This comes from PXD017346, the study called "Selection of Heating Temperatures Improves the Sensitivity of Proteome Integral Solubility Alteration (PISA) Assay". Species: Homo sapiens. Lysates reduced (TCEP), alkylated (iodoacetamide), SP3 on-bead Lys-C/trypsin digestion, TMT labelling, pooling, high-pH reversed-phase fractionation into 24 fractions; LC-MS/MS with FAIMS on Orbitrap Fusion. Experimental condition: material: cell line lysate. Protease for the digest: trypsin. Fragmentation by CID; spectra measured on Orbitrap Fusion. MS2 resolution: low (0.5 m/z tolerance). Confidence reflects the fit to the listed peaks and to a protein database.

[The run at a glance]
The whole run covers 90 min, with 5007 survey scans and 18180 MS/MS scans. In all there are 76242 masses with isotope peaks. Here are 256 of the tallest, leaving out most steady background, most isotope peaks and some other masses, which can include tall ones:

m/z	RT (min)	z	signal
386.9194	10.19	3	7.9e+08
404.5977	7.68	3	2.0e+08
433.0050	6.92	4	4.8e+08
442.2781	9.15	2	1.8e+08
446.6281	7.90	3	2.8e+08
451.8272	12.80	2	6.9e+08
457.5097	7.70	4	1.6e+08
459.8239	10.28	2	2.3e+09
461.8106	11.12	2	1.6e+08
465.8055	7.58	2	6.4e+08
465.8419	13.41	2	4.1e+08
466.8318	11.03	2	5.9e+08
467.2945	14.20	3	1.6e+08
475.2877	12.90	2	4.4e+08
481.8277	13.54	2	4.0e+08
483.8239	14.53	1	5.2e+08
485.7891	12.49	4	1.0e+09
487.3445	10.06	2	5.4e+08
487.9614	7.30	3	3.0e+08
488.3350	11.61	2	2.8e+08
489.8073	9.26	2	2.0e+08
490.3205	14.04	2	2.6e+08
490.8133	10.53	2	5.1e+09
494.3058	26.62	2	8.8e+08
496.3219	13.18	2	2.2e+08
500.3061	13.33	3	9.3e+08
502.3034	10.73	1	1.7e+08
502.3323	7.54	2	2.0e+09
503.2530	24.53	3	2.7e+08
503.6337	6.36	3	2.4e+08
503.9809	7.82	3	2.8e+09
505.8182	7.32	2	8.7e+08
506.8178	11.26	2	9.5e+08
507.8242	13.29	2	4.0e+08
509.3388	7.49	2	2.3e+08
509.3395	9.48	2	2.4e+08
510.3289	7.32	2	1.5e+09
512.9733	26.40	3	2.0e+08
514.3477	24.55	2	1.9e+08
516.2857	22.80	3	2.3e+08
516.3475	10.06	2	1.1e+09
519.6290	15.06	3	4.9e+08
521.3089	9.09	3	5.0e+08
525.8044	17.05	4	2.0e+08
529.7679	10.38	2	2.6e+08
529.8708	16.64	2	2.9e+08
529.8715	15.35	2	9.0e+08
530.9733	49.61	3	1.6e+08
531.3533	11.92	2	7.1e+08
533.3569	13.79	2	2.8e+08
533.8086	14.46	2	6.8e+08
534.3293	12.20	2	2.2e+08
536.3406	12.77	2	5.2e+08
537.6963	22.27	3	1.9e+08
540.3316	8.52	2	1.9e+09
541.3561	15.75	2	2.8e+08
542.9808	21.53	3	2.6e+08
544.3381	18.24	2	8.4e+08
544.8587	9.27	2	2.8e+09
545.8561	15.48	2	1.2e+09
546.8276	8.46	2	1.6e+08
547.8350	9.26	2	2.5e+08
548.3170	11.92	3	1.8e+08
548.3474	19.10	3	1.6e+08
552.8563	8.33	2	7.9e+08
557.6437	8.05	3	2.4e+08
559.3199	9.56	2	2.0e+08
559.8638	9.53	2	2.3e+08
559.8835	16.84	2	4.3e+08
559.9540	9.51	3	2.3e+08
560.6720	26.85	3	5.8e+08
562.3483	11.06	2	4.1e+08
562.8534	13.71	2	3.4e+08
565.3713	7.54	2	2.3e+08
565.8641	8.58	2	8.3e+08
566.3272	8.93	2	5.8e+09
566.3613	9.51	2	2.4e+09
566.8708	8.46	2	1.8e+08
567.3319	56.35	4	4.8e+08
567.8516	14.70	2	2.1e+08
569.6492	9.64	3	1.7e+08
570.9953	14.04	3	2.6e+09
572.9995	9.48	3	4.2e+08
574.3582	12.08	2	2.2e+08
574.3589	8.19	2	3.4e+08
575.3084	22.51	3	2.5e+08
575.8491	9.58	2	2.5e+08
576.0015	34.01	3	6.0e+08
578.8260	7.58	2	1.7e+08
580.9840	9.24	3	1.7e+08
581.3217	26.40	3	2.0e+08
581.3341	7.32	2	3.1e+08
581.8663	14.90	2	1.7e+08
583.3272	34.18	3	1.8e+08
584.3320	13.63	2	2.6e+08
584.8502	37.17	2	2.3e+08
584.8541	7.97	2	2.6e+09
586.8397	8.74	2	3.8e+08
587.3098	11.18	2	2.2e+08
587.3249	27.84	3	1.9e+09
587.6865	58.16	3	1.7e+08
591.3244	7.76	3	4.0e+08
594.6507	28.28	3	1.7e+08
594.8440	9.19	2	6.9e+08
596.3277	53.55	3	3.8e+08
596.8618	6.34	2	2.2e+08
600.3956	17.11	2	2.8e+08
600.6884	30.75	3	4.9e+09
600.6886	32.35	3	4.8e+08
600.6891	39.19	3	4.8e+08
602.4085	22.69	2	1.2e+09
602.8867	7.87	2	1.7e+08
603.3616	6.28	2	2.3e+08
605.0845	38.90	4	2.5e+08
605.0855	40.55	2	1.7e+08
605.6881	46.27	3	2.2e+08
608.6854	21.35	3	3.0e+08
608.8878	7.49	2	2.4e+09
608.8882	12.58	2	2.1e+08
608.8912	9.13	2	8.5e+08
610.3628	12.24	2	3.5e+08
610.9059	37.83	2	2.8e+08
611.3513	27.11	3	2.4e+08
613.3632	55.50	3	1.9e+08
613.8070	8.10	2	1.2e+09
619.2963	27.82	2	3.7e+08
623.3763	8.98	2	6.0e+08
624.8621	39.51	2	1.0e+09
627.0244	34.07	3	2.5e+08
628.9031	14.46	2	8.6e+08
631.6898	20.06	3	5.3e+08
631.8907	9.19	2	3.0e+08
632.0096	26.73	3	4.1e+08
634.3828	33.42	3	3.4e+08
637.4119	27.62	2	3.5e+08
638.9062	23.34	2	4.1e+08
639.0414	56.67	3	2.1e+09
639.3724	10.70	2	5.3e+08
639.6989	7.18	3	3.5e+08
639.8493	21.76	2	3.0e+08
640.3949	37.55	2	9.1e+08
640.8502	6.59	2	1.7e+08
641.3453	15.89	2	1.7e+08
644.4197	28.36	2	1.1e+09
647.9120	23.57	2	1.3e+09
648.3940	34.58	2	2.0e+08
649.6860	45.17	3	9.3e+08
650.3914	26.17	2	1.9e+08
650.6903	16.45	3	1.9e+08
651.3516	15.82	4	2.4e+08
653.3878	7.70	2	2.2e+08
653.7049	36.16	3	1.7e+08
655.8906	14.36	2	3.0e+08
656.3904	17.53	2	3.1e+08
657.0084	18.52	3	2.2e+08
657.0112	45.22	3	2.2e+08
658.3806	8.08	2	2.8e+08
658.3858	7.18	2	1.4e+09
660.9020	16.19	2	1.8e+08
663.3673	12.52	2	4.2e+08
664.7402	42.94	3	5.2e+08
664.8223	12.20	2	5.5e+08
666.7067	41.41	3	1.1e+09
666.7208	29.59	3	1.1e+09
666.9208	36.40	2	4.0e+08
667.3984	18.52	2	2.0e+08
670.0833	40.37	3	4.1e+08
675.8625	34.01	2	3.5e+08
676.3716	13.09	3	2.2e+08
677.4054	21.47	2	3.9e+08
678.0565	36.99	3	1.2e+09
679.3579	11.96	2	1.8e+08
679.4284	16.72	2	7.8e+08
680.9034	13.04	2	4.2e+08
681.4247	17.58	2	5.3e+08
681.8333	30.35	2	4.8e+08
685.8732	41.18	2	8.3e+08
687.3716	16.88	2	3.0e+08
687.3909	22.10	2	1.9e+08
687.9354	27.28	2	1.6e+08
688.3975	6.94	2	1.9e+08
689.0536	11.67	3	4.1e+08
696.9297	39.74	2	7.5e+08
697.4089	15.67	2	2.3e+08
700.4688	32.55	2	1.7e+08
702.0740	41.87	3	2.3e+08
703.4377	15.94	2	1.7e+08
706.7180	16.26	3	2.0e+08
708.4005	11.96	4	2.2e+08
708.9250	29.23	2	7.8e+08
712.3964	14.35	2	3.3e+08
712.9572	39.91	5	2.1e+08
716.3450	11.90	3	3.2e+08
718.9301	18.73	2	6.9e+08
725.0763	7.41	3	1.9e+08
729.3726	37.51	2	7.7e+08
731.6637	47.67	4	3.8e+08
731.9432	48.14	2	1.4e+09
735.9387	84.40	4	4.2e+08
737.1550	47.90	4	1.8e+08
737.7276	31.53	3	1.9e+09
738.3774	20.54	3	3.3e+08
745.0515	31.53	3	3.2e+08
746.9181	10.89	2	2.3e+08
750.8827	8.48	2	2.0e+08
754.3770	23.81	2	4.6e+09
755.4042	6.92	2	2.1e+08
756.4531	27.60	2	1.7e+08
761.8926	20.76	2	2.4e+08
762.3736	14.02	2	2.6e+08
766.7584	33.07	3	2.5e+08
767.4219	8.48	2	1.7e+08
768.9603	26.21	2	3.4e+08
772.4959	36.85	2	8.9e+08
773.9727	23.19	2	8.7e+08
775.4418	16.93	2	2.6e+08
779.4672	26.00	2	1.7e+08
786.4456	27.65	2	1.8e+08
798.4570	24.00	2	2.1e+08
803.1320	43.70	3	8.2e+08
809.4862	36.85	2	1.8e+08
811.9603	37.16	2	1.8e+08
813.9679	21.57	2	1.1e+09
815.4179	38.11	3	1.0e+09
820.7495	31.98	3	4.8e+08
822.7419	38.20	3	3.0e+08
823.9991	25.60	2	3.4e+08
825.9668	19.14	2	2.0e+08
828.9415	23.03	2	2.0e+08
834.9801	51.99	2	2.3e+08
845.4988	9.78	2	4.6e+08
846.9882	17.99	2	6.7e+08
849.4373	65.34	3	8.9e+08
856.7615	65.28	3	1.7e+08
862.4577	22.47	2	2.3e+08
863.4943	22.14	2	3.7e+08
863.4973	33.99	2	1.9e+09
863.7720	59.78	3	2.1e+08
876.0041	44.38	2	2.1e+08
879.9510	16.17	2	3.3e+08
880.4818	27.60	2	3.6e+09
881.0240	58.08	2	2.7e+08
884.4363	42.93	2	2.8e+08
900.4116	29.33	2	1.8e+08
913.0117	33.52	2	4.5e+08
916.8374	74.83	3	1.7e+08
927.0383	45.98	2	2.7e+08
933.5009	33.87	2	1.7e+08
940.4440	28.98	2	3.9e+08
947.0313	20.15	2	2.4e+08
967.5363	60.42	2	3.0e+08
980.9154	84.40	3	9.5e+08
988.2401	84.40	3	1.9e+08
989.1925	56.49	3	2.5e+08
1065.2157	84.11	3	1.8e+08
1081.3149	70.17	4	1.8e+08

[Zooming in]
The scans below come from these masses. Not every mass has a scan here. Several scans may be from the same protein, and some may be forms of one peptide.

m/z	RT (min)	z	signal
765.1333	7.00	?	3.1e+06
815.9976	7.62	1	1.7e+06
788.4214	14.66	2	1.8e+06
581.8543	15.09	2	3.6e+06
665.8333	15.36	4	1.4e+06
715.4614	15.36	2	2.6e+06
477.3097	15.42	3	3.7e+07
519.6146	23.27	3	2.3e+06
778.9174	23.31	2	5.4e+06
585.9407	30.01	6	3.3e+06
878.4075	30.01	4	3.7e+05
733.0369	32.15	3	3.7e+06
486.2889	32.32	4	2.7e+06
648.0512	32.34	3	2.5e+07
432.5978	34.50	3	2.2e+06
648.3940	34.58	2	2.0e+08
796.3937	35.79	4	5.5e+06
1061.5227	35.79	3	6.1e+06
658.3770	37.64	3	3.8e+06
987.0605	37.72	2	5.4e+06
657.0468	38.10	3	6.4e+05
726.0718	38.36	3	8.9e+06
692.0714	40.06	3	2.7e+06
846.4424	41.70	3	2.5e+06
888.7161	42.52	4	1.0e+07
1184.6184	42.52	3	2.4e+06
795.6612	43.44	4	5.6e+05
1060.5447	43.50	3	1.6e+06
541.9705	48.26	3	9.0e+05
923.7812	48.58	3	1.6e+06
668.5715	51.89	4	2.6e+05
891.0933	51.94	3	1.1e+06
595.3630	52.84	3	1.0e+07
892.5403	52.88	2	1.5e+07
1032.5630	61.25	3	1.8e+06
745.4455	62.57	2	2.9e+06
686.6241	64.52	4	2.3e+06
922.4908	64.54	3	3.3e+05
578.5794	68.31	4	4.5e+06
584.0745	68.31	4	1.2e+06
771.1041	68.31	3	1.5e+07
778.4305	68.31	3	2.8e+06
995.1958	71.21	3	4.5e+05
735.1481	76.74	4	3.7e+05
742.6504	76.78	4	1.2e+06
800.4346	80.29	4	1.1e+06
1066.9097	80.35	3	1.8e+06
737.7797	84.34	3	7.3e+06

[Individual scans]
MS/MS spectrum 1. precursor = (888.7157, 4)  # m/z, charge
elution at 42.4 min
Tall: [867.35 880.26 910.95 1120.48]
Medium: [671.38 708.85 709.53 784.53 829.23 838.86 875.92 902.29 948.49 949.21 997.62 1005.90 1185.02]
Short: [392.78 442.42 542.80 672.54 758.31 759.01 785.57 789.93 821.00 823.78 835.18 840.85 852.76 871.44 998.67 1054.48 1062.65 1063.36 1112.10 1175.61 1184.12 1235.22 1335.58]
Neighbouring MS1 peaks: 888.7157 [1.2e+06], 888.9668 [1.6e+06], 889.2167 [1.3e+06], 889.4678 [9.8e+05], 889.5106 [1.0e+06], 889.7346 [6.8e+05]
Fragment annotation:
* 758.31 = y11++
* 838.86 = y12++
* 867.35 = y13++
* 948.49 = y14++
* 1005.90 = y15++
* 1062.65 = y16++
* 1120.48 = y17++
* 1184.12 = y18++
* 789.93 = y18+++
* 823.78 = y19+++
* 852.76 = y20+++
* 1335.58 = y21++
* 671.38 = b4+
* 784.53 = b5+
* 392.78 = b5++
* 442.42 = b6++
* 997.62 = b7+
* 829.23 = b13++
* 910.95 = b14++
* 708.85 = y16+++ or y10++
* 672.54 = b4+ iso1
* 785.57 = b5+ iso1
* 998.67 = b7+ iso1
Proposed peptide: [+229.1629]-SQLLLVNSTQDNNYGC[+57.0215]VPLLEDSETRK[+229.1629] (prob. 0.99)

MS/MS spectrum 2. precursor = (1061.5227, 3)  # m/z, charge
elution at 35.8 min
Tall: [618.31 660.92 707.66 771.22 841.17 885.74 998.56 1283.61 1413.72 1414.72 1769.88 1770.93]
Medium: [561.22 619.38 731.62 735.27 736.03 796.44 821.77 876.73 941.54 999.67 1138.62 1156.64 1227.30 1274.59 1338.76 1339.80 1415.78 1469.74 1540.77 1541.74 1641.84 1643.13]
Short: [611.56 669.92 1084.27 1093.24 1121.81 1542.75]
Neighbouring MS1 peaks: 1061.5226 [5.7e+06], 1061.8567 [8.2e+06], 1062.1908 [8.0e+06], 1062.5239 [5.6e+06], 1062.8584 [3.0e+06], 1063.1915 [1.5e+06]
Fragment annotation:
* 561.22 = y5+
* 618.31 = y6+
* 941.54 = y9+
* 998.56 = y10+
* 1156.64 = y12+
* 1413.72 = y14+
* 707.66 = y14++
* 1541.74 = y16+
* 771.22 = y16++
* 1138.62 = b9+
* 1338.76 = b11+
* 669.92 = b11++
* 1469.74 = b12+
* 1540.77 = b13+
* 1641.84 = b14+
* 1769.88 = b16+
* 885.74 = b16++
* 1093.24 = b20++
* 1121.81 = b21++
* 841.17 = b15-H2O++
* 876.73 = b16-H2O++
* 1084.27 = b20-H2O++
* 821.77 = y17++ or b14++
* 1283.61 = y26++ or b24++
* 619.38 = y6+ iso1
* 999.67 = y10+ iso1
* 1339.80 = b11+ iso1
* 1414.72 = y14+ iso1
* 1542.75 = y16+ iso1
* 1770.93 = b16+ iso1
Proposed peptide: [+229.1629]-QTSATSTTMTVMATGAPC[+57.0215]SAGPLLGPSMAR (prob. 0.90)

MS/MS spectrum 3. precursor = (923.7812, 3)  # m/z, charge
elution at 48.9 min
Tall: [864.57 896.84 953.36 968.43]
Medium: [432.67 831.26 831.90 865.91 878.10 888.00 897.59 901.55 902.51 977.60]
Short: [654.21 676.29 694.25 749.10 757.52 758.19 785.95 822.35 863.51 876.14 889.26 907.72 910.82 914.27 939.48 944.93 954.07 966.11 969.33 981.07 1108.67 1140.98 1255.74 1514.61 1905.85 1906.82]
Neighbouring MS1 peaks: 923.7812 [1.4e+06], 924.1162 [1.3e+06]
Fragment annotation:
* 864.57 = y5+
* 432.67 = y5++
* 977.60 = y6+
* 1108.67 = y7+
* 1255.74 = y8+
* 901.55 = y13++
* 968.43 = b6+
* 676.29 = b10++
* 1514.61 = b11+
* 758.19 = b11++
* 831.26 = b12++
* 896.84 = b13++
* 1905.85 = b14+
* 953.36 = b14++
* 822.35 = b12-H2O++
* 888.00 = b13-H2O++
* 969.33 = b6+ iso1
* 1906.82 = b14+ iso1
Proposed peptide: [+229.1629]-YQTDC[+57.0215]APNN[+0.9840]GYFMIPLYDK[+229.1629] (prob. 0.75); [+229.1629]-YQTDC[+57.0215]APN[+0.9840]NGYFMIPLYDK[+229.1629] (prob. 0.15)
The peaks do not settle the modification site.

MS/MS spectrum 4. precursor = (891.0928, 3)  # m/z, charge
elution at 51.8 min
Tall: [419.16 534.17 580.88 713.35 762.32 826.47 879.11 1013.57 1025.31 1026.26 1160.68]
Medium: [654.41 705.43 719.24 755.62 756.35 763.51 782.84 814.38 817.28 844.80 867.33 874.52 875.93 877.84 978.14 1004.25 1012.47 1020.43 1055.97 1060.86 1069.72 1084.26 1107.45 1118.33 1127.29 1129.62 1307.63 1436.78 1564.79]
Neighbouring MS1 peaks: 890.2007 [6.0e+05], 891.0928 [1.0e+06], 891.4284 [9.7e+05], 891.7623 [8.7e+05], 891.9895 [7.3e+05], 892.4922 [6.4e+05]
Fragment annotation:
* 419.16 = y3+
* 534.17 = y4+
* 705.43 = y6+
* 762.32 = y7+
* 1020.43 = y9+
* 1107.45 = y10+
* 756.35 = y13++
* 713.35 = b4+
* 814.38 = b5+
* 1013.57 = b7+
* 1160.68 = b8+
* 580.88 = b8++
* 1307.63 = b9+
* 654.41 = b9++
* 1436.78 = b10+
* 719.24 = b10++
* 1564.79 = b11+
* 782.84 = b11++
* 826.47 = b12++
* 1012.47 = b16++
* 1069.72 = b17++
* 1127.29 = b18++
* 763.51 = y7+ iso1
Proposed peptide: [+229.1629]-C[+57.0215]PLLTAQFFEQSEEGGNDPFR (prob. 0.99)

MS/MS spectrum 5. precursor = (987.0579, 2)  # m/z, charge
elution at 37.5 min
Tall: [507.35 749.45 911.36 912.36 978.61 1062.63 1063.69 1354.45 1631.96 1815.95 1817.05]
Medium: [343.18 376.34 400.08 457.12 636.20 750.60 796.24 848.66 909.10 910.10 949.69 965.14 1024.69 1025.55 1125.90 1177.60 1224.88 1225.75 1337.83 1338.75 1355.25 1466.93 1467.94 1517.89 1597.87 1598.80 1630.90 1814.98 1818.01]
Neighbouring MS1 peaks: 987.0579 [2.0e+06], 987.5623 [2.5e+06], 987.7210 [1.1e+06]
Fragment annotation:
* 376.34 = y1+
* 507.35 = y2+
* 636.20 = y3+
* 749.45 = y4+
* 848.66 = y5+
* 949.69 = y6+
* 1062.63 = y7+
* 1177.60 = y8+
* 1630.90 = y13+
* 343.18 = b1+
* 400.08 = b2+
* 457.12 = b3+
* 796.24 = b6+
* 911.36 = b7+
* 1024.69 = b8+
* 1224.88 = b10+
* 1337.83 = b11+
* 1466.93 = b12+
* 1597.87 = b13+
* 750.60 = y4+ iso1
* 912.36 = b7+ iso1
* 1063.69 = y7+ iso1
* 1225.75 = b10+ iso1
* 1338.75 = b11+ iso1
* 1467.94 = b12+ iso1
* 1598.80 = b13+ iso1
Proposed peptide: [+229.1629]-LGGPNQDLTVLEMK[+229.1629] (prob. 0.99)

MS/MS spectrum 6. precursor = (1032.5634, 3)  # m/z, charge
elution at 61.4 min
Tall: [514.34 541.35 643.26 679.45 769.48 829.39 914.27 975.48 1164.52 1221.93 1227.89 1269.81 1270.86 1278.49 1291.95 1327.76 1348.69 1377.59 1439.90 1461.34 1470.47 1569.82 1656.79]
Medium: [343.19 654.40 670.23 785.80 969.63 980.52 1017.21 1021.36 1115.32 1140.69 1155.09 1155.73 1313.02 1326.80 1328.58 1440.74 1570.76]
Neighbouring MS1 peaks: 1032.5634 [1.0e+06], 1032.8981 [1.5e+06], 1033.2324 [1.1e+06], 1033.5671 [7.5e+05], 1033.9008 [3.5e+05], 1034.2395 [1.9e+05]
Fragment annotation:
* 514.34 = y4+
* 643.26 = y5+
* 1115.32 = y7+
* 679.45 = y9++
* 1569.82 = y11+
* 785.80 = y11++
* 1656.79 = y12+
* 829.39 = y12++
* 914.27 = y14++
* 1164.52 = y18++
* 1221.93 = y19++
* 1278.49 = y20++
* 1327.76 = y21++
* 1377.59 = y22++
* 343.19 = b1+
* 541.35 = b3+
* 654.40 = b4+
* 769.48 = b5+
* 1140.69 = b8+
* 1269.81 = b9+
* 1326.80 = b10+
* 1439.90 = b11+
* 1291.95 = b19++
* 1348.69 = b20++
* 1461.34 = b22++
* 969.63 = y15-H2O++
* 1155.09 = y18-H2O++
* 1270.86 = b9+ iso1
* 1440.74 = b11+ iso1
* 1570.76 = y11+ iso1
Proposed peptide: [+229.1629]-LVVLDEELEGISPDELK[+229.1629]DELPER (prob. 0.99)

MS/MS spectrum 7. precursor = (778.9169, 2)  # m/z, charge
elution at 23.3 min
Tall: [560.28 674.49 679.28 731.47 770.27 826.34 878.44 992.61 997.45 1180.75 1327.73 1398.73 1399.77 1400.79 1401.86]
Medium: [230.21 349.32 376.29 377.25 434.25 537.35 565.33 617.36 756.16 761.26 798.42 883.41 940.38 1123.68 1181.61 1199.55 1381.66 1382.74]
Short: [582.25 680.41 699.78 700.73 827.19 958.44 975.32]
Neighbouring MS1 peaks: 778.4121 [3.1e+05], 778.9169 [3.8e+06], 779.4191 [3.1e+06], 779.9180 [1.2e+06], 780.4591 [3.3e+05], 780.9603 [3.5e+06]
Fragment annotation:
* 376.29 = y1+
* 560.28 = y3+
* 617.36 = y4+
* 674.49 = y5+
* 731.47 = y6+
* 878.44 = y7+
* 992.61 = y8+
* 1123.68 = y9+
* 1180.75 = y10+
* 377.25 = b1+
* 434.25 = b2+
* 565.33 = b3+
* 679.28 = b4+
* 826.34 = b5+
* 883.41 = b6+
* 940.38 = b7+
* 997.45 = b8+
* 975.32 = y8-NH3+
* 349.32 = a1+
* 537.35 = a3+
* 798.42 = a5+
* 770.27 = prec-H2O++
* 680.41 = b4+ iso1
* 827.19 = b5+ iso1
Proposed peptide: [+229.1629]-FGMNFGGGPSK[+229.1629] (prob. 0.99)

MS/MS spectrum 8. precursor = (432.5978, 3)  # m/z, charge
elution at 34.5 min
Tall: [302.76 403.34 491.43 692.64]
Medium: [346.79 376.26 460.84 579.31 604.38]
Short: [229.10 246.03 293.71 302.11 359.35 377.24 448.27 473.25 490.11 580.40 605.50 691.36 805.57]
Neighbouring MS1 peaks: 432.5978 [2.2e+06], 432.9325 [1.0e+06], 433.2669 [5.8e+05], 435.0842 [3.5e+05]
Fragment annotation:
* 376.26 = y1+
* 491.43 = y2+
* 604.38 = y3+
* 302.76 = y3++
* 448.27 = b2+
* 579.31 = b3+
* 346.79 = b4++
* 805.57 = b5+
* 403.34 = b5++
* 293.71 = y3-H2O++
* 580.40 = b3+ iso1
* 605.50 = y3+ iso1
Proposed peptide: [+229.1629]-FAMIIDK[+229.1629] (prob. 0.99)

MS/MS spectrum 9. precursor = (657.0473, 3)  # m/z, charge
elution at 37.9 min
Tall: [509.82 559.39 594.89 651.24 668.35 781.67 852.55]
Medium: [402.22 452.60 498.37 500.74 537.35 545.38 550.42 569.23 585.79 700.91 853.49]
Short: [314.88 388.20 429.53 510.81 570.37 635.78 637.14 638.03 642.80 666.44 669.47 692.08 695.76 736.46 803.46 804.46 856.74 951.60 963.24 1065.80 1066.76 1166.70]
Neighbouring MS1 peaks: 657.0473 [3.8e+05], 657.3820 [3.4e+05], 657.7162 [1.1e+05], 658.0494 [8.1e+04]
Fragment annotation:
* 498.37 = y4+
* 569.23 = y5+
* 668.35 = y6+
* 781.67 = y7+
* 852.55 = y8+
* 951.60 = y9+
* 1065.80 = y10+
* 1166.70 = y11+
* 666.44 = b3+
* 803.46 = b4+
* 402.22 = b4++
* 452.60 = b5++
* 509.82 = b6++
* 559.39 = b7++
* 594.89 = b8++
* 700.91 = b10++
* 736.46 = b11++
* 550.42 = b7-H2O++
* 585.79 = b8-H2O++
* 692.08 = b10-H2O++
* 642.80 = b9-NH3++ or b9-H2O++
* 570.37 = y5+ iso1
* 669.47 = y6+ iso1
* 804.46 = b4+ iso1
* 853.49 = y8+ iso1
* 1066.76 = y10+ iso1
Proposed peptide: [+229.1629]-C[+57.0215]YLHTNVALVAPLLR (prob. 0.99)

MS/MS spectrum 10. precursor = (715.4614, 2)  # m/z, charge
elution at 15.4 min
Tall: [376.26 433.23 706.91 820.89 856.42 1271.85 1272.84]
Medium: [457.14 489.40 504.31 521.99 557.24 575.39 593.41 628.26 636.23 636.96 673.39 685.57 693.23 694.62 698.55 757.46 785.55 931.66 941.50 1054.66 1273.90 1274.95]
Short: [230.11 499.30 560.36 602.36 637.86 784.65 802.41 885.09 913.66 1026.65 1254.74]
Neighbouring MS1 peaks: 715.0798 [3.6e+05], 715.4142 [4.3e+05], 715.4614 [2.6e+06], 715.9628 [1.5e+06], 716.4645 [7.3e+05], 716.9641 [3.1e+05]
Fragment annotation:
* 376.26 = y1+
* 489.40 = y2+
* 560.36 = y3+
* 673.39 = y4+
* 802.41 = y5+
* 931.66 = y6+
* 499.30 = b2+
* 628.26 = b3+
* 757.46 = b4+
* 941.50 = b6+
* 1054.66 = b7+
* 785.55 = y5-NH3+
* 1026.65 = a7+
* 913.66 = a6+ or y6-H2O+
* 706.91 = prec-H2O++
Proposed peptide: [+229.1629]-LREELAIK[+229.1629] (prob. 0.98)

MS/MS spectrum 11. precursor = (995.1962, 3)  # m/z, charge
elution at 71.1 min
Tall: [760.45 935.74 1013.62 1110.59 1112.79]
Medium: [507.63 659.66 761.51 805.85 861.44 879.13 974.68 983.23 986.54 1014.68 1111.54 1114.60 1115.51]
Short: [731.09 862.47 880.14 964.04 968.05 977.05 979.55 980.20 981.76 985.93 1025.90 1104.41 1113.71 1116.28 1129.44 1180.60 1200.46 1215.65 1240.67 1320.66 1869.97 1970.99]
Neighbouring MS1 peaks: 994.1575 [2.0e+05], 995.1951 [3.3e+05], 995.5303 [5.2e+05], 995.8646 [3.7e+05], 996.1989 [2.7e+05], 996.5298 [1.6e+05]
Fragment annotation:
* 760.45 = y4+
* 1013.62 = y7+
* 507.63 = y7++
* 1114.60 = y8+
* 1110.59 = b8+
* 1320.66 = b10+
* 805.85 = b13++
* 879.13 = b14++
* 1869.97 = b15+
* 935.74 = b15++
* 1970.99 = b16+
* 985.93 = b16++
* 1112.79 = b19++
* 731.09 = b12-H2O++
* 977.05 = b16-H2O++
* 761.51 = y4+ iso1
* 1014.68 = y7+ iso1
* 1111.54 = b8+ iso1
* 1115.51 = y8+ iso1
Proposed peptide: [+229.1629]-M[+15.9949]LYDDAGVPISAMFITPGVTPWK[+229.1629] (prob. 0.85)

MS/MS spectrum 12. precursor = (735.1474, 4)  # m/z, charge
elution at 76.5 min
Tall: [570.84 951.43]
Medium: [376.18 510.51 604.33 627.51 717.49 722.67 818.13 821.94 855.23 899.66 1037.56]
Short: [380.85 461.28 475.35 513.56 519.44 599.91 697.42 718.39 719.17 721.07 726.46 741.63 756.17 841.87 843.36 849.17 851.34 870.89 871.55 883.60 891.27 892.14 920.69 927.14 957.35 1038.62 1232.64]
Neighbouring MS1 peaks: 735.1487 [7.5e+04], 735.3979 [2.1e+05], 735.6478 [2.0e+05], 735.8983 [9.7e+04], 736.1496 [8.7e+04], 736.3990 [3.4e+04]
Fragment annotation:
* 376.18 = y1+
* 475.35 = y2+
* 604.33 = y3+
* 717.49 = y4+
* 756.17 = y12++
* 870.89 = y14++
* 951.43 = y15++
* 851.34 = b5+
* 1037.56 = b7+
* 519.44 = b7++
* 718.39 = y4+ iso1
* 1038.62 = b7+ iso1
Proposed peptide: [+229.1629]-VFFVESVC[+57.0215]DDPDVIAANILEVK[+229.1629] (prob. 0.90)

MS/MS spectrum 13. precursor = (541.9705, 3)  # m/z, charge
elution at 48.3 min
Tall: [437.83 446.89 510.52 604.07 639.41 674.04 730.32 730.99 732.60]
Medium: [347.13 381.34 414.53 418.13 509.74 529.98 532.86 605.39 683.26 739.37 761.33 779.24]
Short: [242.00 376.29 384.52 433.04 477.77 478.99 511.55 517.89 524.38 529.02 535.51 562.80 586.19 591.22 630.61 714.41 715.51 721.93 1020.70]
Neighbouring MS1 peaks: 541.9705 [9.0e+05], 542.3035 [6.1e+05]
Fragment annotation:
* 347.13 = y3+
* 418.13 = y4+
* 591.22 = b3+
* 779.24 = b5+
* 446.89 = b6++
* 1020.70 = b7+
* 510.52 = b7++
* 639.41 = b9++
* 683.26 = b10++
* 739.37 = b11++
* 242.00 = y2-H2O+
* 586.19 = y5-H2O+
* 714.41 = y6-H2O+
* 761.33 = b5-H2O+
* 437.83 = b6-H2O++
* 674.04 = b10-H2O++
* 730.32 = b11-H2O++
* 604.07 = y5+ or b8++
Proposed peptide: [+229.1629]-VVYTSLQWASLQ (prob. 0.99)

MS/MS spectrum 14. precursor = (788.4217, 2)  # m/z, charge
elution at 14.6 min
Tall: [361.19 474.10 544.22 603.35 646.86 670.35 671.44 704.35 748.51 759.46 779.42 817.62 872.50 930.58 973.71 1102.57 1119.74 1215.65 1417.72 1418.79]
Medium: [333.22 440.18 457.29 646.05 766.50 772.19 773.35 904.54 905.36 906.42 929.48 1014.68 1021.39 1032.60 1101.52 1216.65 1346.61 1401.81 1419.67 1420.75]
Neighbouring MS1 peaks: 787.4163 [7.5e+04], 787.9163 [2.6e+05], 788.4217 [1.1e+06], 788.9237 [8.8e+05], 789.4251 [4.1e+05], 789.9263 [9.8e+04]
Fragment annotation:
* 457.29 = y4+
* 544.22 = y5+
* 759.46 = y7+
* 872.50 = y8+
* 973.71 = y9+
* 1102.57 = y10+
* 1215.65 = y11+
* 361.19 = b1+
* 474.10 = b2+
* 603.35 = b3+
* 704.35 = b4+
* 817.62 = b5+
* 904.54 = b6+
* 1032.60 = b7+
* 1119.74 = b8+
* 1401.81 = b11+
* 440.18 = y4-NH3+
* 1014.68 = b7-H2O+
* 1101.52 = b8-H2O+
* 333.22 = a1+
* 779.42 = prec-H2O++
Proposed peptide: [+229.1629]-MLETLSQSPQGR (prob. 0.99)

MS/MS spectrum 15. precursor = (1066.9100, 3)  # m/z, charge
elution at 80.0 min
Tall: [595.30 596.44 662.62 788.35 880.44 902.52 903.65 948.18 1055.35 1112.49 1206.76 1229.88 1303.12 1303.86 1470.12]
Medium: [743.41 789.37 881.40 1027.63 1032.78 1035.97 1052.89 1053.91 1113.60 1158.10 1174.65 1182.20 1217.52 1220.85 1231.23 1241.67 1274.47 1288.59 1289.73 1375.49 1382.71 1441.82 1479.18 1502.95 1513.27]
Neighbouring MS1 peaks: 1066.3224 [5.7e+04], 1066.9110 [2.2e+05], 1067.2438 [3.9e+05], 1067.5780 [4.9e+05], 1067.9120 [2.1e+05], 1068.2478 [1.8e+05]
Fragment annotation:
* 595.30 = y5+
* 1441.82 = y25++
* 788.35 = b5+
* 902.52 = b6+
* 1112.49 = b8+
* 1303.12 = b21++
* 1513.27 = b25++
* 948.18 = b16-H2O++
* 880.44 = y15++ or y23+++
* 789.37 = b5+ iso1
* 903.65 = b6+ iso1
* 1113.60 = b8+ iso1
Proposed peptide: [+229.1629]-SENLDNPIQTVSLGQSLFFHFPPLLR (prob. 0.90)

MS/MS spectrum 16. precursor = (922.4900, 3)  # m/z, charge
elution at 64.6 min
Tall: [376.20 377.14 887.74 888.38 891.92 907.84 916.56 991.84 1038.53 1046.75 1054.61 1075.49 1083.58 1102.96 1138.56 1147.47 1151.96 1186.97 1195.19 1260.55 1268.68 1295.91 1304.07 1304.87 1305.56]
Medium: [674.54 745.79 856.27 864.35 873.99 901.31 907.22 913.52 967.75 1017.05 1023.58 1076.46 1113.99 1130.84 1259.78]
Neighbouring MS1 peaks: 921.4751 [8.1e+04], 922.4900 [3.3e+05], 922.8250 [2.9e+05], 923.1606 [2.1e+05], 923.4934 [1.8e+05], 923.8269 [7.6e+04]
Fragment annotation:
* 376.20 = y1+
* 856.27 = y5+
* 913.52 = y6+
* 1147.47 = y8+
* 1260.55 = y9+
* 888.38 = y13++
* 1046.75 = y16++
* 1102.96 = y17++
* 1138.56 = y18++
* 1195.19 = y19++
* 674.54 = b4+
* 1151.96 = b18++
* 916.56 = prec-H2O+++
Proposed peptide: [+229.1629]-FLAITTDC[+57.0215]LQLLAYGNQESK[+229.1629] with a sodium ion in place of a proton (+21.982 Da) (unlocalised) (prob. 0.85); [+229.1629]-FLAITTDC[+57.0215]LQILAYGNQESK[+229.1629] plus a sodium ion in place of a proton (+21.982 Da), site not determined (prob. 0.05)
Mass alone cannot separate the I and L versions.

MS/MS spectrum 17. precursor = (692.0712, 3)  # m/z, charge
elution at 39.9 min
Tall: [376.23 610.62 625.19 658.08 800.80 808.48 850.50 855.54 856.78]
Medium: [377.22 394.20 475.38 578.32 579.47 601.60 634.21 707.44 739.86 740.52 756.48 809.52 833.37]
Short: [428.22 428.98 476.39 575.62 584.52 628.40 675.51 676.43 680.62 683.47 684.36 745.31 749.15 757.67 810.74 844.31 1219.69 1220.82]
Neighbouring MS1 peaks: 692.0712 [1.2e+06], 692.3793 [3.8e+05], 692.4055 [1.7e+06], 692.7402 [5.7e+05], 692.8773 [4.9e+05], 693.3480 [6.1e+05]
Fragment annotation:
* 376.23 = y1+
* 475.38 = y2+
* 578.32 = y3+
* 707.44 = y4+
* 808.48 = y5+
* 1219.69 = y9+
* 610.62 = y9++
* 628.40 = b4+
* 756.48 = b6+
* 855.54 = b7+
* 584.52 = b10++
* 634.21 = b11++
* 749.15 = b13++
* 800.80 = b14++
* 575.62 = b10-H2O++
* 625.19 = b11-H2O++
* 675.51 = b12-H2O++
* 739.86 = b13-H2O++
* 377.22 = y1+ iso1
* 476.39 = y2+ iso1
* 579.47 = y3+ iso1
* 757.67 = b6+ iso1
* 809.52 = y5+ iso1
* 1220.82 = y9+ iso1
Proposed peptide: [+229.1629]-AITIAGVPQSVTECVK[+229.1629] (prob. 0.99)

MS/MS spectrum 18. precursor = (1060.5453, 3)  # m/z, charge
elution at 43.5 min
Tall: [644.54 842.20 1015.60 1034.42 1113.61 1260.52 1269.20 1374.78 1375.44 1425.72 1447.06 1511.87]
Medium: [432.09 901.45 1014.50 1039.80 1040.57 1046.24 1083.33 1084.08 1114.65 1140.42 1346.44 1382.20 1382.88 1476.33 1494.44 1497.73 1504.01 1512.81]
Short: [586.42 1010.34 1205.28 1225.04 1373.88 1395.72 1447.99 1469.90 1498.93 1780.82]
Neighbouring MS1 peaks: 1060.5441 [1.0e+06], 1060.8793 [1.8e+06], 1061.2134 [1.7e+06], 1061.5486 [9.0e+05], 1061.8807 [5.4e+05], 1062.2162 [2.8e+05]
Fragment annotation:
* 1015.60 = y8+
* 586.42 = y9++
* 842.20 = y13++
* 1034.42 = y17++
* 1140.42 = y19++
* 1374.78 = y23++
* 644.54 = b4+
* 901.45 = b6+
* 1014.50 = b7+
* 1113.61 = b8+
* 1497.73 = b12+
* 1225.04 = b19++
* 1382.20 = b22++
* 1447.06 = b23++
* 1494.44 = b24-H2O++
* 1083.33 = b17++ or y18++
* 1114.65 = b8+ iso1
* 1498.93 = b12+ iso1
Proposed peptide: [+229.1629]-TTPDQELVPASEPVWERPWSVEEIR (prob. 0.90)

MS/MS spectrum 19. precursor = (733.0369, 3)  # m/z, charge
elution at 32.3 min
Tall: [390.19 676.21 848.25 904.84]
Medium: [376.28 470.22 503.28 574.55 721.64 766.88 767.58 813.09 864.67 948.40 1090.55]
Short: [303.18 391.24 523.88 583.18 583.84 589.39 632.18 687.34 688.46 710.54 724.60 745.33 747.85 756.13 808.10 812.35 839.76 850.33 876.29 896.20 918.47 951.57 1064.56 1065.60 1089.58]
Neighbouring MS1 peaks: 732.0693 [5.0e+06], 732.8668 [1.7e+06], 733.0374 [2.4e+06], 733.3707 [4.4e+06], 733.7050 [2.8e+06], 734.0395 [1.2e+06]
Fragment annotation:
* 303.18 = y2+
* 390.19 = y3+
* 503.28 = y4+
* 687.34 = y6+
* 918.47 = y8+
* 850.33 = b5+
* 951.57 = b6+
* 1064.56 = b7+
* 583.18 = b8++
* 676.21 = b10++
* 756.13 = b11++
* 812.35 = b12++
* 848.25 = b13++
* 904.84 = b14++
* 948.40 = b15++
* 391.24 = y3+ iso1
* 688.46 = y6+ iso1
* 1065.60 = b7+ iso1
Proposed peptide: [+229.1629]-PNYDMTLTNAC[+57.0215]IALSQR (prob. 0.99)

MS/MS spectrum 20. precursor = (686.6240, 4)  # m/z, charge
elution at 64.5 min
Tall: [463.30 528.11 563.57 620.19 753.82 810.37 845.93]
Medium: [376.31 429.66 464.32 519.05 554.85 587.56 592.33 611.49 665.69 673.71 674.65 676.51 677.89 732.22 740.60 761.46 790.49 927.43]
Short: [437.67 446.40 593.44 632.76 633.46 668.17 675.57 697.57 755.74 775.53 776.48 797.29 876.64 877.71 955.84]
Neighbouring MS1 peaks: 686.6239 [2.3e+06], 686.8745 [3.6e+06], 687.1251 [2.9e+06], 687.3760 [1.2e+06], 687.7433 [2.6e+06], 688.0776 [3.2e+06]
Fragment annotation:
* 376.31 = y1+
* 463.30 = y2+
* 592.33 = y3+
* 528.11 = y7++
* 563.57 = y8++
* 620.19 = y9++
* 676.51 = y10++
* 740.60 = y11++
* 797.29 = y12++
* 775.53 = b5+
* 876.64 = b6+
* 753.82 = b11++
* 810.37 = b12++
* 845.93 = b13++
* 927.43 = b14++
* 955.84 = b15++
* 446.40 = y6++ or y2-NH3+
* 464.32 = y2+ iso1
* 593.44 = y3+ iso1
Proposed peptide: [+229.1629]-FLAITTDC[+57.0215]LQLLAYGNQESK[+229.1629] (prob. 0.50); [+229.1629]-FLAITTDC[+57.0215]LQILAYGNQESK[+229.1629] (prob. 0.50)
Mass alone cannot separate the I and L versions.

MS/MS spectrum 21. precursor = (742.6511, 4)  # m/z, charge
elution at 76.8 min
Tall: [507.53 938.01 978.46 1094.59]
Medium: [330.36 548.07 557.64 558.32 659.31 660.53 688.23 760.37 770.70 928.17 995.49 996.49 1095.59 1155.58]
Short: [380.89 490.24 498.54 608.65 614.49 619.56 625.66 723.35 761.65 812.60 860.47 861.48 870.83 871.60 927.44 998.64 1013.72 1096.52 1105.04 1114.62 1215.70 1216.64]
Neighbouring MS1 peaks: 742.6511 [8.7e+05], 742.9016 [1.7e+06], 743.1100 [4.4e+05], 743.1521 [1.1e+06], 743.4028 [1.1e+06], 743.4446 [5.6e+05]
Relative to scan 11, the neutral mass is about 15.99 Da lighter. Shared peaks include scan 11's y4+, y7+, y7++ and y8+. Shifted by that mass, divided by the ion's charge: scan 11's b8+ to 1094.59, b14++ to 870.83, b15++ to 927.44.
Fragment annotation:
* 659.31 = y3+
* 330.36 = y3++
* 760.37 = y4+
* 380.89 = y4++
* 1013.72 = y7+
* 507.53 = y7++
* 1114.62 = y8+
* 557.64 = y8++
* 614.49 = y9++
* 938.01 = y15++
* 1094.59 = b8+
* 870.83 = b14++
* 927.44 = b15++
* 978.46 = b16++
* 1155.58 = b20++
* 995.49 = b7+ or y7-H2O+
* 1095.59 = b8+ iso1
Proposed peptide: [+229.1629]-MLYDDAGVPISAMFITPGVTPWK[+229.1629] (prob. 0.90)

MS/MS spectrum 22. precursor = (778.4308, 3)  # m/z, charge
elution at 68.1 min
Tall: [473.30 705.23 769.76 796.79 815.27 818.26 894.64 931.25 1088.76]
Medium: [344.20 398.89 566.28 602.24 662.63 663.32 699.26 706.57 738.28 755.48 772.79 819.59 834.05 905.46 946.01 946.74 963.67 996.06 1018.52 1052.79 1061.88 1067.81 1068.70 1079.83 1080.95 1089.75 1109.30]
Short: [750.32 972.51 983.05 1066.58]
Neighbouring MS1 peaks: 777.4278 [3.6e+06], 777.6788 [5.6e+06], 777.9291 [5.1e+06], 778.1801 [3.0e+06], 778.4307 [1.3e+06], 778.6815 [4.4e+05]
Fragment annotation:
* 473.30 = y2+
* 398.89 = y5++
* 750.32 = y12++
* 815.27 = y13++
* 946.01 = y15++
* 344.20 = b1+
* 705.23 = b4+
* 905.46 = b6+
* 1018.52 = b7+
* 769.76 = b12++
* 818.26 = b13++
* 931.25 = b15++
* 566.28 = y8++ or b8++
* 772.79 = prec-H2O+++
Proposed peptide: [+229.1629]-NVFDEAILAALEPPEPK[+229.1629] and a sodium ion in place of a proton (+21.982 Da), position not fixed by the fragments (prob. 0.90)

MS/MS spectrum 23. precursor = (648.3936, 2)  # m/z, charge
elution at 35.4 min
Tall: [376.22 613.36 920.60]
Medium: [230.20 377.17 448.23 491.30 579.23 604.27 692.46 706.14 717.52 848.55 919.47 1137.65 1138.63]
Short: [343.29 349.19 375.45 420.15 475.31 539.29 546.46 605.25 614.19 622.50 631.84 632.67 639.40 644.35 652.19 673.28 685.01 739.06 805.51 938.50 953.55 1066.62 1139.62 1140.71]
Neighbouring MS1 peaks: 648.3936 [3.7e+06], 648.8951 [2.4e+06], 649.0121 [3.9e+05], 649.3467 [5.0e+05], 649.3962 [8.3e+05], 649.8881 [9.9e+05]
Same neutral mass as scan 8, in a different charge state. Shared peaks include that scan's b2+, b3+, b5+, y1+, y2+ and y3+.
Fragment annotation:
* 376.22 = y1+
* 491.30 = y2+
* 604.27 = y3+
* 717.52 = y4+
* 848.55 = y5+
* 919.47 = y6+
* 448.23 = b2+
* 579.23 = b3+
* 692.46 = b4+
* 805.51 = b5+
* 920.60 = b6+
* 349.19 = a1+
* 420.15 = a2+
* 639.40 = prec-H2O++
* 605.25 = y3+ iso1
Proposed peptide: [+229.1629]-FAMIIDK[+229.1629] (prob. 0.99)

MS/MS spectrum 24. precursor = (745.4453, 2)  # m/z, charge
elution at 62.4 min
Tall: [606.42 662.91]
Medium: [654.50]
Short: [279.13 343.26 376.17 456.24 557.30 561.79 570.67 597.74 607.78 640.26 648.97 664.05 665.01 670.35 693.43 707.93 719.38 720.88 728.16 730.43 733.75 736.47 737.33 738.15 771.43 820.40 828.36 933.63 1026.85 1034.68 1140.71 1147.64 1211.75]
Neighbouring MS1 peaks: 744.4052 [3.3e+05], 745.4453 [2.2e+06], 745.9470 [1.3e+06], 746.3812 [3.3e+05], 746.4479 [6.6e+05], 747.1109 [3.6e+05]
Fragment annotation:
* 279.13 = y2+
* 719.38 = y7+
* 820.40 = y8+
* 1034.68 = y10+
* 1147.64 = y11+
* 343.26 = b1+
* 456.24 = b2+
* 670.35 = b4+
* 771.43 = b5+
* 1140.71 = b9+
* 1211.75 = b10+
* 736.47 = prec-H2O++
Proposed peptide: [+229.1629]-IITLTGPTNAIF (prob. 0.99)

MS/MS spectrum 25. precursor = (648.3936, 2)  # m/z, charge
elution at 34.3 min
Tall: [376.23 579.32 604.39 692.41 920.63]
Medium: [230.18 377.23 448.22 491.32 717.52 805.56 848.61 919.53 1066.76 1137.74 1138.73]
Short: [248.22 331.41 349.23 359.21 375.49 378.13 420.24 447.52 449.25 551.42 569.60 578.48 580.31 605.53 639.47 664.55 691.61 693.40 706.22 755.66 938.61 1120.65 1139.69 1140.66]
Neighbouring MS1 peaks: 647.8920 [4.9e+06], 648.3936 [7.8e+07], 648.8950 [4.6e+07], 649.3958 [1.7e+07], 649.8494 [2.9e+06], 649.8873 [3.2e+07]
Same precursor as scan 23. Recurring here: scan 23's b5+, b6+, y1+, y2+, y3+, y4+, y5+ and y6+.
Fragment annotation:
* 376.23 = y1+
* 491.32 = y2+
* 604.39 = y3+
* 717.52 = y4+
* 848.61 = y5+
* 919.53 = y6+
* 377.23 = b1+
* 448.22 = b2+
* 579.32 = b3+
* 692.41 = b4+
* 805.56 = b5+
* 920.63 = b6+
* 349.23 = a1+
* 420.24 = a2+
* 551.42 = a3+
* 664.55 = a4+
* 639.47 = prec-H2O++
* 378.13 = b1+ iso1
* 449.25 = b2+ iso1
* 580.31 = b3+ iso1
* 605.53 = y3+ iso1
* 693.40 = b4+ iso1
Proposed peptide: [+229.1629]-FAMIIDK[+229.1629] (prob. 0.99)

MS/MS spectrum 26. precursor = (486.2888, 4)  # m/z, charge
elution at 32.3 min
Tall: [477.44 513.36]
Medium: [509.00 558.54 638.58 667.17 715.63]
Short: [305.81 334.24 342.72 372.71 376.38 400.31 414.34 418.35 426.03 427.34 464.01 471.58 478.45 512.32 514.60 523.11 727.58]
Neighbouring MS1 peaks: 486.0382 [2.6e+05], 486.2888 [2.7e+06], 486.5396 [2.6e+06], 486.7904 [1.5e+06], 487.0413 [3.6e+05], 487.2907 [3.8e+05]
Fragment annotation:
* 509.00 = y6++
* 558.54 = y7++
* 638.58 = y8++
* 426.03 = y8+++
* 667.17 = y9++
* 715.63 = y10++
* 477.44 = y10+++
* 400.31 = b2+
* 513.36 = b3+
* 414.34 = b6++
* 464.01 = b7++
Proposed peptide: [+229.1629]-GLLPGC[+57.0215]VYHVQLK[+229.1629] (prob. 0.99)

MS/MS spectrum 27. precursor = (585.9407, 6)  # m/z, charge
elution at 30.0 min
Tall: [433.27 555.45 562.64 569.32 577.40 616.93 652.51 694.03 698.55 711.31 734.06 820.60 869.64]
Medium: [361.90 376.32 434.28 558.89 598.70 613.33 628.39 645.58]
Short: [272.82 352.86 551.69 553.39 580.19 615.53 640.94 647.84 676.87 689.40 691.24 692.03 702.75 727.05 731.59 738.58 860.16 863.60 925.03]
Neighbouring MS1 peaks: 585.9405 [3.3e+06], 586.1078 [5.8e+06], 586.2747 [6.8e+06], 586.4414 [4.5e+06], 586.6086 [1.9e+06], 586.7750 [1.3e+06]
Fragment annotation:
* 376.32 = y1+
* 433.27 = y2+
* 562.64 = y3+
* 361.90 = y4++
* 925.03 = y14++
* 628.39 = b3-H2O+ or b9++
* 434.28 = y2+ iso1
Proposed peptide: [+229.1629]-VMWNTAVHSEFMHDHADYGFPSC[+57.0215]EGK[+229.1629] (prob. 0.90)

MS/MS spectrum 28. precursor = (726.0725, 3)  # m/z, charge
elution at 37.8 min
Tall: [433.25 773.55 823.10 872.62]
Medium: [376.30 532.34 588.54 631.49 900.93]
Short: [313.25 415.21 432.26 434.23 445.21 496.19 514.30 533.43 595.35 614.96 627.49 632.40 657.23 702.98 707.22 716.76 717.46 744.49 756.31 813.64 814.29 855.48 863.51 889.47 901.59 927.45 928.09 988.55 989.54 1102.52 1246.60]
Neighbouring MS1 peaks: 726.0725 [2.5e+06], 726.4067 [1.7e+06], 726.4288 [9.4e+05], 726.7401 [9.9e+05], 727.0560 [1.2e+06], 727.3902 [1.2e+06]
Fragment annotation:
* 376.30 = y1+
* 433.25 = y2+
* 532.34 = y3+
* 631.49 = y4+
* 744.49 = y5+
* 889.47 = b7+
* 988.55 = b8+
* 1102.52 = b9+
* 1246.60 = b11+
* 716.76 = b12++
* 773.55 = b13++
* 823.10 = b14++
* 872.62 = b15++
* 900.93 = b16++
* 415.21 = y2-H2O+
* 514.30 = y3-H2O+
* 614.96 = b11-H2O++
* 863.51 = b15-H2O++
* 434.23 = y2+ iso1
* 533.43 = y3+ iso1
* 632.40 = y4+ iso1
* 989.54 = b8+ iso1
Proposed peptide: [+229.1629]-SATDADVVNSGWLVVGK[+229.1629] (prob. 0.99)

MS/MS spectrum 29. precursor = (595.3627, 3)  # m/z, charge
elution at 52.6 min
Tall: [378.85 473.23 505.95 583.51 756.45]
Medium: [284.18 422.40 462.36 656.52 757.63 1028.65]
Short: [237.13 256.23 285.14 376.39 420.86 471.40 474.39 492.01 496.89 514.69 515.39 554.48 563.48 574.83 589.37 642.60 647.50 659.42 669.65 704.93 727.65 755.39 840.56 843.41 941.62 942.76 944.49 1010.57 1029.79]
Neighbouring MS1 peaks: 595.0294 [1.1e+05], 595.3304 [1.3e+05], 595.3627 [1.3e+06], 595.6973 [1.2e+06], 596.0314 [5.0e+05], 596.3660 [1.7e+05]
Fragment annotation:
* 376.39 = y1+
* 659.42 = y3+
* 756.45 = y4+
* 378.85 = y4++
* 843.41 = y5+
* 422.40 = y5++
* 944.49 = y6+
* 642.60 = y9++
* 840.56 = b6+
* 420.86 = b6++
* 941.62 = b7+
* 471.40 = b7++
* 1028.65 = b8+
* 563.48 = b9++
* 656.52 = b10++
* 704.93 = b11++
* 462.36 = b7-H2O++
* 1010.57 = b8-H2O+
* 505.95 = b8-H2O++
* 554.48 = b9-H2O++
* 647.50 = b10-H2O++
* 589.37 = prec-H2O+++
* 757.63 = y4+ iso1
* 942.76 = b7+ iso1
* 1029.79 = b8+ iso1
Proposed peptide: [+229.1629]-GVDILLTSPWPK[+229.1629] (prob. 0.99)

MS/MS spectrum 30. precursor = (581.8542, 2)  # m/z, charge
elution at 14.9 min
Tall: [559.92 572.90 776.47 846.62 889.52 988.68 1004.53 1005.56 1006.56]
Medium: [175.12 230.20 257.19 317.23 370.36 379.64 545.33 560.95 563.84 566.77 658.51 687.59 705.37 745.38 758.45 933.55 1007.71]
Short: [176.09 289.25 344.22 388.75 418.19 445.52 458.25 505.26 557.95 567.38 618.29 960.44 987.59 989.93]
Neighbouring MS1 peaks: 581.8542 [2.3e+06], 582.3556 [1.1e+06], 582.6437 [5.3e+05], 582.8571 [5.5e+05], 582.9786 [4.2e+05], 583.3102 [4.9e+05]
Fragment annotation:
* 175.12 = y1+
* 458.25 = y4+
* 545.33 = y5+
* 658.51 = y6+
* 745.38 = y7+
* 846.62 = y8+
* 317.23 = b1+
* 418.19 = b2+
* 505.26 = b3+
* 618.29 = b4+
* 705.37 = b5+
* 776.47 = b6+
* 889.52 = b7+
* 988.68 = b8+
* 257.19 = y2-NH3+
* 370.36 = y3-NH3+
* 758.45 = b6-H2O+
* 289.25 = a1+
* 572.90 = prec-H2O++
Proposed peptide: [+229.1629]-STSLSALVR (prob. 0.99)

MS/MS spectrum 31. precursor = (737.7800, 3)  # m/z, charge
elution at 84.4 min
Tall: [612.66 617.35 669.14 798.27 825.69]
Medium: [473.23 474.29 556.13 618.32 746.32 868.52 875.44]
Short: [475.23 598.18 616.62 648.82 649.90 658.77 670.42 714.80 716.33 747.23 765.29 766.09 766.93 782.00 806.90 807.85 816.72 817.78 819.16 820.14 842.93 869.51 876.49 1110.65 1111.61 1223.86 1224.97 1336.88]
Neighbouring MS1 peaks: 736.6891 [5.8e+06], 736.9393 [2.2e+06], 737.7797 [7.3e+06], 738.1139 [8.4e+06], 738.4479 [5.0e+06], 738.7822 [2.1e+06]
Fragment annotation:
* 617.35 = y4+
* 746.32 = y5+
* 875.44 = y6+
* 868.52 = b6+
* 1110.65 = b8+
* 556.13 = b8++
* 1223.86 = b9+
* 612.66 = b9++
* 1336.88 = b10+
* 669.14 = b10++
* 798.27 = b12++
* 670.42 = a4+
* 618.32 = y4+ iso1
* 747.23 = y5+ iso1
* 869.51 = b6+ iso1
* 876.49 = y6+ iso1
* 1224.97 = b9+ iso1
Proposed peptide: [+229.1629]-ELLLGLLELIEEPSGK[+229.1629] (prob. 0.90)

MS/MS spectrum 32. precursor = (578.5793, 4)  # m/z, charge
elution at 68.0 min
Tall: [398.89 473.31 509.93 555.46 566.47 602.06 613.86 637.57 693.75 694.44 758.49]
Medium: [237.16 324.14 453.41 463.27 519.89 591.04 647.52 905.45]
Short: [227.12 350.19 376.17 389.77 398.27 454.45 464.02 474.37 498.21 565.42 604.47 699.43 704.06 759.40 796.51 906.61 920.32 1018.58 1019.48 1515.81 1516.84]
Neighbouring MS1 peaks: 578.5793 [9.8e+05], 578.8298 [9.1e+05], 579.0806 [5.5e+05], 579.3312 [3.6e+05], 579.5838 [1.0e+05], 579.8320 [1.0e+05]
Compared with scan 22, this peptide measures about 21.98 Da lighter. Shared peaks include scan 22's b6+, b7+, y2+ and y5++. Shifted by that mass, divided by the ion's charge: scan 22's b12++ to 758.49, b15++ to 920.32.
Fragment annotation:
* 376.17 = y1+
* 473.31 = y2+
* 237.16 = y2++
* 699.43 = y4+
* 350.19 = y4++
* 796.51 = y5+
* 398.89 = y5++
* 463.27 = y6++
* 519.89 = y7++
* 555.46 = y8++
* 591.04 = y9++
* 647.52 = y10++
* 704.06 = y11++
* 905.45 = b6+
* 453.41 = b6++
* 1018.58 = b7+
* 509.93 = b7++
* 566.47 = b8++
* 602.06 = b9++
* 637.57 = b10++
* 693.75 = b11++
* 1515.81 = b12+
* 758.49 = b12++
* 920.32 = b15++
* 474.37 = y2+ iso1
* 906.61 = b6+ iso1
* 1019.48 = b7+ iso1
* 1516.84 = b12+ iso1
Proposed peptide: [+229.1629]-NVFDEAILAALEPPEPK[+229.1629] (prob. 0.99)

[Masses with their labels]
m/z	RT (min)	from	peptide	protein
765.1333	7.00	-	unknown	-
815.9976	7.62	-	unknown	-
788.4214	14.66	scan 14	[+229.1629]-MLETLSQSPQGR	PCBP1
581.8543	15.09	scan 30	[+229.1629]-STSLSALVR	DENND4C
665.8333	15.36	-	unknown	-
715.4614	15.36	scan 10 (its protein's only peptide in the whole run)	[+229.1629]-LREELAIK[+229.1629]	GOLGA3 (rests on one peptide)
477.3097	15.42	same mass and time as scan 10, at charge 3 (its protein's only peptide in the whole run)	[+229.1629]-LREELAIK[+229.1629]	GOLGA3 (rests on one peptide)
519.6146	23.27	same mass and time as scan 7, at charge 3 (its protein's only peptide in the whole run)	[+229.1629]-FGMNFGGGPSK[+229.1629]	GCC1 (rests on one peptide)
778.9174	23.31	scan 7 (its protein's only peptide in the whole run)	[+229.1629]-FGMNFGGGPSK[+229.1629]	GCC1 (rests on one peptide)
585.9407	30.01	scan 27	[+229.1629]-VMWNTAVHSEFMHDHADYGFPSC[+57.0215]EGK[+229.1629]	GSR
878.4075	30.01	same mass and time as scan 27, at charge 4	[+229.1629]-VMWNTAVHSEFMHDHADYGFPSC[+57.0215]EGK[+229.1629]	GSR
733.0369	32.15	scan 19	[+229.1629]-PNYDMTLTNAC[+57.0215]IALSQR	LTA4H
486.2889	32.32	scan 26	[+229.1629]-GLLPGC[+57.0215]VYHVQLK[+229.1629]	NOMO1 (or a close relative)
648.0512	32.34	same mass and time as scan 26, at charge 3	[+229.1629]-GLLPGC[+57.0215]VYHVQLK[+229.1629]	NOMO1 (or a close relative)
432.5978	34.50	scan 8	[+229.1629]-FAMIIDK[+229.1629]	PCBP1 (or a close relative)
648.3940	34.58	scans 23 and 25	[+229.1629]-FAMIIDK[+229.1629]	PCBP1 (or a close relative)
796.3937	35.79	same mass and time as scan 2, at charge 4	[+229.1629]-QTSATSTTMTVMATGAPC[+57.0215]SAGPLLGPSMAR	HCFC1
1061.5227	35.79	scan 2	[+229.1629]-QTSATSTTMTVMATGAPC[+57.0215]SAGPLLGPSMAR	HCFC1
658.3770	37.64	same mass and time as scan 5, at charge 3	[+229.1629]-LGGPNQDLTVLEMK[+229.1629]	OS9
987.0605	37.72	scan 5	[+229.1629]-LGGPNQDLTVLEMK[+229.1629]	OS9
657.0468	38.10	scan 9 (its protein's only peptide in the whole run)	[+229.1629]-C[+57.0215]YLHTNVALVAPLLR	VPS39 (rests on one peptide)
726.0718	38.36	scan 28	[+229.1629]-SATDADVVNSGWLVVGK[+229.1629]	GBF1
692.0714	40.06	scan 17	[+229.1629]-AITIAGVPQSVTECVK[+229.1629]	PCBP1
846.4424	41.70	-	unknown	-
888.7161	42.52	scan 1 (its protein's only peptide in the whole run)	[+229.1629]-SQLLLVNSTQDNNYGC[+57.0215]VPLLEDSETRK[+229.1629]	TANK (rests on one peptide)
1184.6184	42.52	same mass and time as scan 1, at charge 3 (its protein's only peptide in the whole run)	[+229.1629]-SQLLLVNSTQDNNYGC[+57.0215]VPLLEDSETRK[+229.1629]	TANK (rests on one peptide)
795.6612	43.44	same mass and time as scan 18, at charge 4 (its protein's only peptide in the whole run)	[+229.1629]-TTPDQELVPASEPVWERPWSVEEIR	WASHC2C (rests on one peptide)
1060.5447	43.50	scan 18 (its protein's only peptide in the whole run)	[+229.1629]-TTPDQELVPASEPVWERPWSVEEIR	WASHC2C (rests on one peptide)
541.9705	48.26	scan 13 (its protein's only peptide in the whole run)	[+229.1629]-VVYTSLQWASLQ	TSEN34 (rests on one peptide)
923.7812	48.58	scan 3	[+229.1629]-YQTDC[+57.0215]APNN[+0.9840]GYFMIPLYDK[+229.1629] (site uncertain)	NOMO1 (or a close relative)
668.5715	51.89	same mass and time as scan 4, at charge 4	[+229.1629]-C[+57.0215]PLLTAQFFEQSEEGGNDPFR	GLMN
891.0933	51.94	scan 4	[+229.1629]-C[+57.0215]PLLTAQFFEQSEEGGNDPFR	GLMN
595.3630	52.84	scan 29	[+229.1629]-GVDILLTSPWPK[+229.1629]	CWF19L1
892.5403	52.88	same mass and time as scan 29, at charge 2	[+229.1629]-GVDILLTSPWPK[+229.1629]	CWF19L1
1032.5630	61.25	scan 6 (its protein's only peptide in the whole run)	[+229.1629]-LVVLDEELEGISPDELK[+229.1629]DELPER	GMFB (rests on one peptide)
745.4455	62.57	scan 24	[+229.1629]-IITLTGPTNAIF	PCBP1
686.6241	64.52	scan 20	[+229.1629]-FLAITTDC[+57.0215]LQLLAYGNQESK[+229.1629] (I or L uncertain)	CTNNB1 (or a close relative)
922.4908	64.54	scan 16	[+229.1629]-FLAITTDC[+57.0215]LQLLAYGNQESK[+229.1629] + a sodium ion in place of a proton (+21.982 Da) (site open)	CTNNB1 (or a close relative)
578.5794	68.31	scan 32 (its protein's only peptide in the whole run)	[+229.1629]-NVFDEAILAALEPPEPK[+229.1629]	CDC42 (rests on one peptide)
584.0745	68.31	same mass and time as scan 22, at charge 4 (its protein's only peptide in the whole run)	[+229.1629]-NVFDEAILAALEPPEPK[+229.1629] and a sodium ion in place of a proton (+21.982 Da), position not fixed by the fragments	CDC42 (rests on one peptide)
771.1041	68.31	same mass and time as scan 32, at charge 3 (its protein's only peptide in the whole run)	[+229.1629]-NVFDEAILAALEPPEPK[+229.1629]	CDC42 (rests on one peptide)
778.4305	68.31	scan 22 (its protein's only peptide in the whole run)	[+229.1629]-NVFDEAILAALEPPEPK[+229.1629] with a sodium ion in place of a proton (+21.982 Da); the site is not settled	CDC42 (rests on one peptide)
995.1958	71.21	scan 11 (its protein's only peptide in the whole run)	[+229.1629]-M[+15.9949]LYDDAGVPISAMFITPGVTPWK[+229.1629]	SMPDL3B (rests on one peptide)
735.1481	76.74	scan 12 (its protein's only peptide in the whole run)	[+229.1629]-VFFVESVC[+57.0215]DDPDVIAANILEVK[+229.1629]	PFKFB2 (rests on one peptide)
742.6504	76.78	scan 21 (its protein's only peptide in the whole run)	[+229.1629]-MLYDDAGVPISAMFITPGVTPWK[+229.1629]	SMPDL3B (rests on one peptide)
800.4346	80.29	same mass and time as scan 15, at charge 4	[+229.1629]-SENLDNPIQTVSLGQSLFFHFPPLLR	NOMO1 (or a close relative)
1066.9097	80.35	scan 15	[+229.1629]-SENLDNPIQTVSLGQSLFFHFPPLLR	NOMO1 (or a close relative)
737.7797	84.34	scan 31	[+229.1629]-ELLLGLLELIEEPSGK[+229.1629]	GLMN

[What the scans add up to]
- Scans 3, 15 and 26: 3 peptides of BOS complex subunit NOMO1 (NOMO1, Q15155). These scans cover residues 67-85, 1007-1019 and 1080-1105 of its 1222 residues. Each could also come from a close relative.
- Scans 4 and 31: 2 peptides of Glomulin (GLMN, Q92990). These scans cover residues 101-116 and 218-238 of its 594 residues.
- Scans 8, 14, 17, 23, 24 and 25: 4 peptides of Poly(rC)-binding protein 1 (PCBP1, Q15365). These scans cover residues 58-69, 72-78, 145-160 and 166-177 of its 356 residues. 1 of the peptides could also come from a close relative.